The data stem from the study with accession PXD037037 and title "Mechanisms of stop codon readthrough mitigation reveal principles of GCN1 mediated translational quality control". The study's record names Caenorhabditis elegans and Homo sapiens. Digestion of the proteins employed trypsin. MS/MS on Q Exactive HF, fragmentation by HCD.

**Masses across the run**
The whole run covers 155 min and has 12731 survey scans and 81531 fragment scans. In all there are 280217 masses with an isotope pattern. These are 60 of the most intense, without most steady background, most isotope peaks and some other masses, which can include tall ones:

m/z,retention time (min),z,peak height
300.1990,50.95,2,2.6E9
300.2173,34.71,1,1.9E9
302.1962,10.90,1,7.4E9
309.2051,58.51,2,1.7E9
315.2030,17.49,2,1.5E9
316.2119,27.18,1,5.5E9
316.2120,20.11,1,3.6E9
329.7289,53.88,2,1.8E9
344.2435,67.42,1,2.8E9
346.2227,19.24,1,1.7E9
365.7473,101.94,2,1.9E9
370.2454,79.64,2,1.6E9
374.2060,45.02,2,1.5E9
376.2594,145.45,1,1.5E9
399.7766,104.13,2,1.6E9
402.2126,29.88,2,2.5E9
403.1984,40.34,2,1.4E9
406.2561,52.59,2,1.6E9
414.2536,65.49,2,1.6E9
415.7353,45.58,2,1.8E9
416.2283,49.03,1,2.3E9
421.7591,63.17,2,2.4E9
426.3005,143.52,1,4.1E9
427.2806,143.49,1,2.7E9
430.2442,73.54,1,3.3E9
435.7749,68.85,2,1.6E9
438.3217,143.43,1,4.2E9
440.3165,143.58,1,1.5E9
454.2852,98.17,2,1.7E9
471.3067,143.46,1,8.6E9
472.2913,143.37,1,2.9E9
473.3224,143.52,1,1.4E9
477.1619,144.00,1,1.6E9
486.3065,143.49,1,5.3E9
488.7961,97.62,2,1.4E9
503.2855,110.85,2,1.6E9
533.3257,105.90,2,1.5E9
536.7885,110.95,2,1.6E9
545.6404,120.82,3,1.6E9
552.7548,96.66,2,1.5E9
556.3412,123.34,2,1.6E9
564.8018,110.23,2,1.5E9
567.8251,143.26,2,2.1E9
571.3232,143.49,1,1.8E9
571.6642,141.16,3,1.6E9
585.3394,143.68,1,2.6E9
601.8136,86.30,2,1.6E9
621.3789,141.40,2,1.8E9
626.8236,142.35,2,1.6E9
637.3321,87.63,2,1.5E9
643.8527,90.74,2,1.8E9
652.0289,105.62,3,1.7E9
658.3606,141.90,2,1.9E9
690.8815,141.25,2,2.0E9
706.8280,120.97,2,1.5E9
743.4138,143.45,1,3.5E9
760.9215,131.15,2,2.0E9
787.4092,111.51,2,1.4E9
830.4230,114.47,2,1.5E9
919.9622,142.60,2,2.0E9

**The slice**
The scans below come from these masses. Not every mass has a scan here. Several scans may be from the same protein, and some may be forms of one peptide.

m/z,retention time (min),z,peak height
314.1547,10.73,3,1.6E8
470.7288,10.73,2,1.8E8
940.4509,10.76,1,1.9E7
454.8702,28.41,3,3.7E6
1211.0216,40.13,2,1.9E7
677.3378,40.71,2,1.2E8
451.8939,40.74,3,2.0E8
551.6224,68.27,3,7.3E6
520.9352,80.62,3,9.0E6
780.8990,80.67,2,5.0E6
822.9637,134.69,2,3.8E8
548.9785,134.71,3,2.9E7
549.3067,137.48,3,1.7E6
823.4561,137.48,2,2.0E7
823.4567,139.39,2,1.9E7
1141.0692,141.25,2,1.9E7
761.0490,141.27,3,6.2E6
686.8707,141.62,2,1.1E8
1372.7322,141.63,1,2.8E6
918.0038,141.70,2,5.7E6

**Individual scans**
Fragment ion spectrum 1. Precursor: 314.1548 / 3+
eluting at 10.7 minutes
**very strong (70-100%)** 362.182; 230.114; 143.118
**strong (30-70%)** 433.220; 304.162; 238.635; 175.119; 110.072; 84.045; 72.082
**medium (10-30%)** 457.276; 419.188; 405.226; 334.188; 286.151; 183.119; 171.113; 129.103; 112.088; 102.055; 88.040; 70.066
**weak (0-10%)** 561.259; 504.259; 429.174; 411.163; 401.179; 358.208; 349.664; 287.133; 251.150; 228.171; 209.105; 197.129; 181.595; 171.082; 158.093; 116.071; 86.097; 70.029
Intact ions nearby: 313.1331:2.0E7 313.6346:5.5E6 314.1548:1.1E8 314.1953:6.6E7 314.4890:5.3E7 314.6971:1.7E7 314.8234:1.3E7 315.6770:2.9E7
Putative peptide: ELHAADER [99%]
Source protein: Paramyosin (unc-15, P10567)
Matched peaks:
* 362.182 = b3-H2O
* 304.162 = y2
* 110.072 = immonium H
* 175.119 = y1
* 433.220 = b4-H2O
* 84.045 = immonium E-H2O
* 286.151 = y2-H2O
* 88.040 = immonium D
* 419.188 = y3
* 102.055 = a1
* 112.088 = immonium R-NH3
* 251.150 = internal-LH
* 86.097 = immonium L/I
* 401.179 = y3-H2O
* 504.259 = b5-H2O
* 349.664 = y6^2
* 209.105 = internal-HA
* 561.259 = y5
* 158.093 = y1-NH3
* 181.595 = b3-H2O^2
* 287.133 = y2-NH3

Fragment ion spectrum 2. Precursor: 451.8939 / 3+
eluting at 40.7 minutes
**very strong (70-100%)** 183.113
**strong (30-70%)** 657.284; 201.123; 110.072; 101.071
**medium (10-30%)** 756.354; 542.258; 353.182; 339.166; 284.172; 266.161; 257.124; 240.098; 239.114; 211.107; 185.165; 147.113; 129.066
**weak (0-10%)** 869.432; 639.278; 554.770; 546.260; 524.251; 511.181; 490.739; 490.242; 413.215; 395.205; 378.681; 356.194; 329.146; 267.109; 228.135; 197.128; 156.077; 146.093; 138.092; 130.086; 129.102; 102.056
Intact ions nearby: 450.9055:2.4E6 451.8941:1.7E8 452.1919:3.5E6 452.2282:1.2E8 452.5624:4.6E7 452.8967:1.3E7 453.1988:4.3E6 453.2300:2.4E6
Putative peptide: EVQQLVDEEHK [99%]
Source protein: Paramyosin (unc-15, P10567)
Matched peaks:
* 657.284 = y5
* 201.123 = a2
* 101.071 = immonium Q
* 110.072 = immonium H
* 284.172 = y2
* 211.107 = b2-H2O
* 756.354 = y6
* 339.166 = b3-H2O
* 266.161 = y2-H2O
* 239.114 = internal-EH-CO
* 257.124 = internal-QQ
* 147.113 = y1
* 542.258 = y4
* 102.056 = a1
* 639.278 = y5-H2O
* 511.181 = internal-DEEH
* 490.739 = y8-NH3^2
* 490.242 = y8-H2O^2
* 395.205 = y3-H2O
* 129.102 = y1-H2O
* 267.109 = internal-EH
* 378.681 = y6^2
* 130.086 = y1-NH3
* 524.251 = y4-H2O
* 554.770 = y9-NH3^2
* 413.215 = y3
* 356.194 = internal-VQQ
* 228.135 = internal-VQ
* 329.146 = y5^2
* 869.432 = y7

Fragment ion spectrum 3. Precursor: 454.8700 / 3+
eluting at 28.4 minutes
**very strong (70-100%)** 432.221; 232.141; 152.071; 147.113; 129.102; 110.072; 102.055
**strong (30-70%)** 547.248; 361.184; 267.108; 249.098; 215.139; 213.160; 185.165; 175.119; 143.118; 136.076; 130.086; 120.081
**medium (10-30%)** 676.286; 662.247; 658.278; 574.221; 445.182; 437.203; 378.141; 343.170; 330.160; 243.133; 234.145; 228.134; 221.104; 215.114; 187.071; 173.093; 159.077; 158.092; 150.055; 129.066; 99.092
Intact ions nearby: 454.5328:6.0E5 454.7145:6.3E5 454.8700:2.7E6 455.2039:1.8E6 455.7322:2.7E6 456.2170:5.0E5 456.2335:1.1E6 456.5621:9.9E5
Putative peptide: YQH[Oxidation]ELEDAEGR [70%]; alternatively anything else [30%]
Source protein: Paramyosin (unc-15, P10567), if the peptide is right
Matched peaks:
* 110.072 = immonium H
* 232.141 = y2
* 102.055 = immonium E
* 432.221 = y4
* 547.248 = y5
* 361.184 = y3
* 175.119 = y1
* 136.076 = immonium Y
* 215.139 = internal-EL-CO
* 159.077 = internal-DA-CO
* 676.286 = y6
* 574.221 = b4
* 445.182 = b3
* 158.092 = y1-NH3
* 658.278 = y6-H2O
* 215.114 = y2-NH3
* 343.170 = y3-H2O
* 187.071 = internal-DA
* 243.133 = internal-EL

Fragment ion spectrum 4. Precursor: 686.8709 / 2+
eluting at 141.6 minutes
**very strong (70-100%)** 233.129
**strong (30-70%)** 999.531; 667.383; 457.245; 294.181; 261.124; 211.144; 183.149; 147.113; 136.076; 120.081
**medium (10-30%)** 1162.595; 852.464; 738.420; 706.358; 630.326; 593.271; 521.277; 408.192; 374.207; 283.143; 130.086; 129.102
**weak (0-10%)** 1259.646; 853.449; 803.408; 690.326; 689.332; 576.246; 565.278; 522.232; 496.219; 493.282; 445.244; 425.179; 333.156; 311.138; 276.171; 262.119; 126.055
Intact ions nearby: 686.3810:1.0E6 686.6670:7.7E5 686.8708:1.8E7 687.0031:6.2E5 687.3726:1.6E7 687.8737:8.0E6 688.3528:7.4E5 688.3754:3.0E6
Putative peptide: IPYFNAPIYFK [99%]
Source protein: Probable H/ACA ribonucleoprotein complex subunit 1-like protein (garr-1, Q9TYK1)
Matched peaks:
* 233.129 = internal-PY-CO
* 136.076 = immonium Y
* 261.124 = internal-PY
* 667.383 = y5
* 999.531 = y8
* 120.081 = immonium F
* 211.144 = b2
* 183.149 = a2
* 457.245 = y3
* 294.181 = y2
* 147.113 = y1
* 1162.595 = y9
* 374.207 = b3
* 852.464 = y7
* 283.143 = internal-YF-CO
* 129.102 = y1-H2O
* 593.271 = internal-PYFNA
* 738.420 = y6
* 130.086 = y1-NH3
* 706.358 = b6
* 408.192 = internal-PYF
* 630.326 = y10^2
* 521.277 = b4
* 311.138 = internal-YF
* 425.179 = internal-YFN
* 522.232 = internal-PYFN
* 333.156 = internal-FNA
* 493.282 = a4
* 262.119 = internal-FN
* 803.408 = b7
* 496.219 = internal-YFNA
* 1259.646 = y10
* 689.332 = b6-NH3
* 276.171 = y2-H2O
* 445.244 = internal-APIY
* 690.326 = internal-PYFNAP

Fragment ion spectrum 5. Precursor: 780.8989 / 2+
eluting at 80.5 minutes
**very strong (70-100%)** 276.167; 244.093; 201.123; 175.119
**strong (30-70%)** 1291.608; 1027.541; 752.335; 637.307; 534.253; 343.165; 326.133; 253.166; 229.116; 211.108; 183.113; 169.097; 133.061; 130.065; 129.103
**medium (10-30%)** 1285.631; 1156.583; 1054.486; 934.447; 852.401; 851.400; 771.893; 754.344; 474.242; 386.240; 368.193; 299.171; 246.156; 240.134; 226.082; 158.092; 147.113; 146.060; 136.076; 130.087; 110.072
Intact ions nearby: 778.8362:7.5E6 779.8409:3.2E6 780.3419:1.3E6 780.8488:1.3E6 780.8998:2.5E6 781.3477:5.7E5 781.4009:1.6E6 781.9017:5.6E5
Putative peptide: IRDLETALDEETR [99%]
Source protein: Paramyosin (unc-15, P10567)
Matched peaks:
* 175.119 = y1
* 276.167 = y2
* 534.253 = y4
* 1027.541 = b9
* 1291.608 = y11
* 253.166 = b2-NH3
* 1285.631 = b11
* 934.447 = y8
* 771.893 = precursor-H2O^2
* 368.193 = b3-NH3
* 1156.583 = b10
* 158.092 = y1-NH3

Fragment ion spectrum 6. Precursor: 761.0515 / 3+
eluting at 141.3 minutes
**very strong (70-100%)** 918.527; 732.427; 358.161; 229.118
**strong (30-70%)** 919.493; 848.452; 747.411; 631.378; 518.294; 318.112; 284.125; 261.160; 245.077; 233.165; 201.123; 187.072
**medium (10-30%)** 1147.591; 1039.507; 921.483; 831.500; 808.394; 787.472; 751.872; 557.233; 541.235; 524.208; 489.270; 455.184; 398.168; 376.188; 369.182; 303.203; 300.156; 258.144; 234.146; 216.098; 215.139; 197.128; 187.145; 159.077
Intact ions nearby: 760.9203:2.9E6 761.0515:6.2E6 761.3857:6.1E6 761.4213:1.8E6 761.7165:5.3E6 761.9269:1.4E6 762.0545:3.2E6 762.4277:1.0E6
Putative peptide: IDEIFGSPGENGFSVTLSQGVK [90%]
Source protein: Probable H/ACA ribonucleoprotein complex subunit 1-like protein (garr-1, Q9TYK1)
Matched peaks:
* 358.161 = b3
* 732.427 = y7
* 229.118 = b2
* 918.527 = y9
* 518.294 = y5
* 201.123 = a2
* 631.378 = y6
* 284.125 = internal-PGE
* 303.203 = y3
* 831.500 = y8
* 398.168 = internal-PGEN
* 751.872 = y15-NH3^2

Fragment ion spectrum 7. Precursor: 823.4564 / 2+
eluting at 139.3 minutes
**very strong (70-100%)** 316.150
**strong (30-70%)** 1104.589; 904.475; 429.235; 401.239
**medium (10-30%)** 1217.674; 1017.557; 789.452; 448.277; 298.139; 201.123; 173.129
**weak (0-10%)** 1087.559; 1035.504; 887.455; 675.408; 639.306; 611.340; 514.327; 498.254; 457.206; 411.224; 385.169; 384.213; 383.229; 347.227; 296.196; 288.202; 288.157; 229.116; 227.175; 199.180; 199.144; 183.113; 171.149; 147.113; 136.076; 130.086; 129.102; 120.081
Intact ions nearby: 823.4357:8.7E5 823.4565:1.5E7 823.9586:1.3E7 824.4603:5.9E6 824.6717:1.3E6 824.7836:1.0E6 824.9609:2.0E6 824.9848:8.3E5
Putative peptide: ISDLISIN[Deamidated]NNLTSIK [85%]; alternatively ISDLISINN[Deamidated]NLTSIK [15%]
Localization is not certain.
Source protein: Paramyosin (unc-15, P10567)
Matched peaks (first sequence):
* 316.150 = b3
* 1104.589 = y10
* 904.475 = y8
* 429.235 = b4
* 401.239 = a4
* 298.139 = b3-H2O
* 201.123 = b2
* 1217.674 = y11
* 448.277 = y4
* 1017.557 = y9
* 173.129 = a2
* 789.452 = y7
* 227.175 = internal-LI
* 199.180 = internal-LI-CO
* 147.113 = y1
* 347.227 = y3
* 675.408 = y6
* 411.224 = b4-H2O
* 457.206 = internal-IN[Deamidated]NN
* 130.086 = y1-NH3
* 129.102 = y1-H2O
* 288.157 = a3
* 887.455 = y8-NH3
* 183.113 = b2-H2O
* 1087.559 = y10-NH3
* 611.340 = b6-H2O

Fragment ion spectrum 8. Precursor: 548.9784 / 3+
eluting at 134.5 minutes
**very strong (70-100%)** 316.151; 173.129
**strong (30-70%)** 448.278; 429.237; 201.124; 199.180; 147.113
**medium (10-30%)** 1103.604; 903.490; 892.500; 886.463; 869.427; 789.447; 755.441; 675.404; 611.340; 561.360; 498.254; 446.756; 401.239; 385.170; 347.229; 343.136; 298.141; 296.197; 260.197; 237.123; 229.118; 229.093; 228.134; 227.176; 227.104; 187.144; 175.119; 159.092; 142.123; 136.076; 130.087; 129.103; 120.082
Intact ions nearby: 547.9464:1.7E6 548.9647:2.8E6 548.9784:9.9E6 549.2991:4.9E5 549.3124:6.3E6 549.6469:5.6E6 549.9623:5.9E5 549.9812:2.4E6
Relative to scan 7, this peptide measures about 0.98 Da lighter. Shared peaks include that scan's b2, b3, b4, y1, y3, y4, y6 and y7. Moved by the same mass: scan 7's y8 to 903.490, y10 to 1103.604.
Putative peptide: ISDLISINNNLTSIK [99%]
Source protein: Paramyosin (unc-15, P10567)
Matched peaks:
* 316.151 = b3
* 173.129 = a2
* 201.124 = b2
* 448.278 = y4
* 147.113 = y1
* 199.180 = internal-LI-CO
* 429.237 = b4
* 903.490 = y8
* 347.229 = y3
* 298.141 = b3-H2O
* 401.239 = a4
* 561.360 = y5
* 229.118 = internal-DL
* 789.447 = y7
* 129.103 = y1-H2O
* 130.087 = y1-NH3
* 229.093 = internal-NN
* 227.176 = internal-LI
* 675.404 = y6
* 260.197 = y2
* 886.463 = y8-NH3
* 1103.604 = y10
* 228.134 = internal-IN
* 343.136 = internal-NNN
* 611.340 = b6-H2O

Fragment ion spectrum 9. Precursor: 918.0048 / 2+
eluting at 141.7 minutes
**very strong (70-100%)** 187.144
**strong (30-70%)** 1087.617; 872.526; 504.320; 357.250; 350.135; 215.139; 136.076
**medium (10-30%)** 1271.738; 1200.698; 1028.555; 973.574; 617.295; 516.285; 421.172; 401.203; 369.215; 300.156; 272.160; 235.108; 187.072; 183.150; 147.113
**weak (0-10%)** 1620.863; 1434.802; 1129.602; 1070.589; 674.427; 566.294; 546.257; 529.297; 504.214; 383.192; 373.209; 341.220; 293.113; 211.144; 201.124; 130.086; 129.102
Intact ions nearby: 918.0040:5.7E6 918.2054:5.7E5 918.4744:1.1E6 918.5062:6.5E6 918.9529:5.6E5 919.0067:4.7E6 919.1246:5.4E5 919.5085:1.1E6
Putative peptide: TIGEYAINTPTGIFPIK [99%]
Source protein: Flocculation protein FLO11 (CELE_ZK84.1, Q23635)
Matched peaks:
* 187.144 = a2
* 357.250 = y3
* 504.320 = y4
* 136.076 = immonium Y
* 215.139 = b2
* 872.526 = y8
* 1087.617 = y10
* 350.135 = internal-GEY
* 272.160 = b3
* 421.172 = internal-GEYA
* 1200.698 = y11
* 147.113 = y1
* 1271.738 = y12
* 617.295 = b6-H2O
* 973.574 = y9
* 187.072 = internal-GE
* 401.203 = b4
* 183.150 = internal-PI-CO
* 516.285 = internal-PTGIF
* 369.215 = internal-PTGI
* 300.156 = internal-IGE
* 235.108 = internal-YA
* 674.427 = y6
* 383.192 = b4-H2O
* 1434.802 = y13
* 211.144 = internal-PI
* 1620.863 = y15
* 546.257 = b5-H2O
* 1070.589 = y10-NH3
* 129.102 = y1-H2O
* 130.086 = y1-NH3
* 293.113 = internal-EY
* 373.209 = a4

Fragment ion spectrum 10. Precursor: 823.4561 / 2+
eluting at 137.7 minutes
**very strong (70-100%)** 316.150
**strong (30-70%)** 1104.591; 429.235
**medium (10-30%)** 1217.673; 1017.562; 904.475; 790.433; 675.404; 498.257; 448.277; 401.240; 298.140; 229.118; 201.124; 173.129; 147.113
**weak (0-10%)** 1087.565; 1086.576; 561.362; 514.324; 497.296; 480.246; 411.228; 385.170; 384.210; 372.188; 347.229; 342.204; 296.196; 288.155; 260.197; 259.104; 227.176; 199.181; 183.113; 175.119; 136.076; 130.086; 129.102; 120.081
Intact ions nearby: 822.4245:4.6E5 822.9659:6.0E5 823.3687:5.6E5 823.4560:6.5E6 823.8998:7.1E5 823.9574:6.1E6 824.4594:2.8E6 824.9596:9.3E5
The same precursor as scan 7, but 2 min earlier. A modification may sit on another residue here, which would move the fragments between the two sites. Recurring here: scan 7's y1, y3, y4, y6, y8, y9, y10 and y11.
Putative peptide: ISDLISINN[Deamidated]NLTSIK [95%]
Source protein: Paramyosin (unc-15, P10567)
Matched peaks:
* 316.150 = b3
* 1104.591 = y10
* 429.235 = b4
* 401.240 = a4
* 904.475 = y8
* 298.140 = b3-H2O
* 201.124 = b2
* 675.404 = y6
* 790.433 = y7
* 147.113 = y1
* 448.277 = y4
* 1217.673 = y11
* 173.129 = a2
* 1017.562 = y9
* 229.118 = internal-DL
* 129.102 = y1-H2O
* 347.229 = y3
* 199.181 = internal-LI-CO
* 227.176 = internal-LI
* 561.362 = y5
* 130.086 = y1-NH3
* 411.228 = b4-H2O
* 342.204 = internal-DLI
* 260.197 = y2
* 183.113 = b2-H2O
* 1086.576 = y10-H2O
* 288.155 = a3
* 1087.565 = y10-NH3

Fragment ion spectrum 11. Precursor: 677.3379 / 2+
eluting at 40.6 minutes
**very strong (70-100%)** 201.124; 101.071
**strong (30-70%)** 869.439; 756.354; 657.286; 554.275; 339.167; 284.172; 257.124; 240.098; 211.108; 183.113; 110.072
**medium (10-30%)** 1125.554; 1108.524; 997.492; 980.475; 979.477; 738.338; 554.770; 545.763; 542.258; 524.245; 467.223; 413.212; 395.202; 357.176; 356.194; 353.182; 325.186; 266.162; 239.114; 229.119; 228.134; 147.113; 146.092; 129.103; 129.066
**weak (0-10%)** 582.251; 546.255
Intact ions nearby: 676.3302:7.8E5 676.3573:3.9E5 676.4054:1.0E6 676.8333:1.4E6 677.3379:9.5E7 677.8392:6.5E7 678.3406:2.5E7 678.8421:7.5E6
Same neutral mass as scan 2, in a different charge state and at about the same time. The peaks in common include that scan's y1, y2, y3, y4, y5, y6 and y7.
Putative peptide: EVQQLVDEEHK [99%]
Source protein: Paramyosin (unc-15, P10567)
Matched peaks:
* 201.124 = a2
* 101.071 = immonium Q
* 284.172 = y2
* 756.354 = y6
* 339.167 = b3-H2O
* 657.286 = y5
* 869.439 = y7
* 211.108 = b2-H2O
* 257.124 = internal-QQ
* 554.275 = y9-H2O^2
* 110.072 = immonium H
* 980.475 = y8-NH3
* 542.258 = y4
* 266.162 = y2-H2O
* 467.223 = b4-H2O
* 1108.524 = y9-NH3
* 554.770 = y9-NH3^2
* 997.492 = y8
* 357.176 = b3
* 147.113 = y1
* 356.194 = internal-VQQ
* 229.119 = b2
* 228.134 = internal-VQ
* 413.212 = y3
* 979.477 = y8-H2O
* 524.245 = y4-H2O
* 738.338 = y6-H2O
* 395.202 = y3-H2O
* 129.103 = y1-H2O
* 1125.554 = y9

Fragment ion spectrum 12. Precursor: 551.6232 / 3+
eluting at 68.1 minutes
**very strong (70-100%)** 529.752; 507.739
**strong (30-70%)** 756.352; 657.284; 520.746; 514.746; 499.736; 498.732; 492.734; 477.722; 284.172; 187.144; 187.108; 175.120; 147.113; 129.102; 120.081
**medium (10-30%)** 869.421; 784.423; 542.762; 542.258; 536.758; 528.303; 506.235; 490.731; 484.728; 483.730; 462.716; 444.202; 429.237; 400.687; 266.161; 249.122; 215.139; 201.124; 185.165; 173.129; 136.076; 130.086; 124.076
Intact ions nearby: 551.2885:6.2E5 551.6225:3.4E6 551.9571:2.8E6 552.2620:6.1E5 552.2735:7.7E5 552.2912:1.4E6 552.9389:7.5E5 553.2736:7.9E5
Compared with scan 11, the neutral mass is about 299.19 Da heavier. Shared peaks include that scan's y1, y2, y4, y5 and y6. Shifted by that mass: scan 11's b2 to 528.303 (b4 here).
Putative peptide: IK[Carboxymethyl]EVQQLVDEEHK [70%]; alternatively anything else [30%]
Source protein: Paramyosin (unc-15, P10567), if the peptide is right
Matched peaks:
* 129.102 = y1-H2O
* 147.113 = y1
* 756.352 = y6
* 657.284 = y5
* 284.172 = y2
* 130.086 = y1-NH3
* 429.237 = b3
* 266.161 = y2-H2O
* 784.423 = b6
* 542.258 = y4
* 528.303 = b4

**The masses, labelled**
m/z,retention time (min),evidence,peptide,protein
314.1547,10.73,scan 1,ELHAADER,unc-15
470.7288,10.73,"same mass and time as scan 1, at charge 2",ELHAADER,unc-15
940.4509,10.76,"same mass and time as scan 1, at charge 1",ELHAADER,unc-15
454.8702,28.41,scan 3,YQH[Oxidation]ELEDAEGR (uncertain),"unc-15, if the peptide is right"
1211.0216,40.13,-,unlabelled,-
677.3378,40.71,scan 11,EVQQLVDEEHK,unc-15
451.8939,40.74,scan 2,EVQQLVDEEHK,unc-15
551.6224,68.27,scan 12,IK[Carboxymethyl]EVQQLVDEEHK (uncertain),"unc-15, if the peptide is right"
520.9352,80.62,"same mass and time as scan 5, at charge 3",IRDLETALDEETR,unc-15
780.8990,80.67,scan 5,IRDLETALDEETR,unc-15
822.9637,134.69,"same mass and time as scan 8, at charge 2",ISDLISINNNLTSIK,unc-15
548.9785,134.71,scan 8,ISDLISINNNLTSIK,unc-15
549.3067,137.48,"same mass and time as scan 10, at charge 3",ISDLISINN[Deamidated]NLTSIK,unc-15
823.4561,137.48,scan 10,ISDLISINN[Deamidated]NLTSIK,unc-15
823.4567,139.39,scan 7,ISDLISIN[Deamidated]NNLTSIK (site uncertain),unc-15
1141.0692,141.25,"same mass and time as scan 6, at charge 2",IDEIFGSPGENGFSVTLSQGVK,garr-1
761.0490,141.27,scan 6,IDEIFGSPGENGFSVTLSQGVK,garr-1
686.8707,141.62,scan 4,IPYFNAPIYFK,garr-1
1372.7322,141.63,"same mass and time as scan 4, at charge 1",IPYFNAPIYFK,garr-1
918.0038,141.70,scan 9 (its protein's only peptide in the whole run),TIGEYAINTPTGIFPIK,Flocculation protein FLO11 (Q23635) (rests on one peptide)

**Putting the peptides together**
- Scans 1, 2, 5, 7, 8, 10 and 11: 4 peptides of Paramyosin (unc-15, P10567). These scans cover residues 641-655, 675-682, 747-759 and 777-787 of its 872 residues. Scans 3 and 12 may belong here too.
- Scans 4 and 6: 2 peptides of Probable H/ACA ribonucleoprotein complex subunit 1-like protein (garr-1, Q9TYK1). These scans cover residues 83-93 and 101-122 of its 244 residues.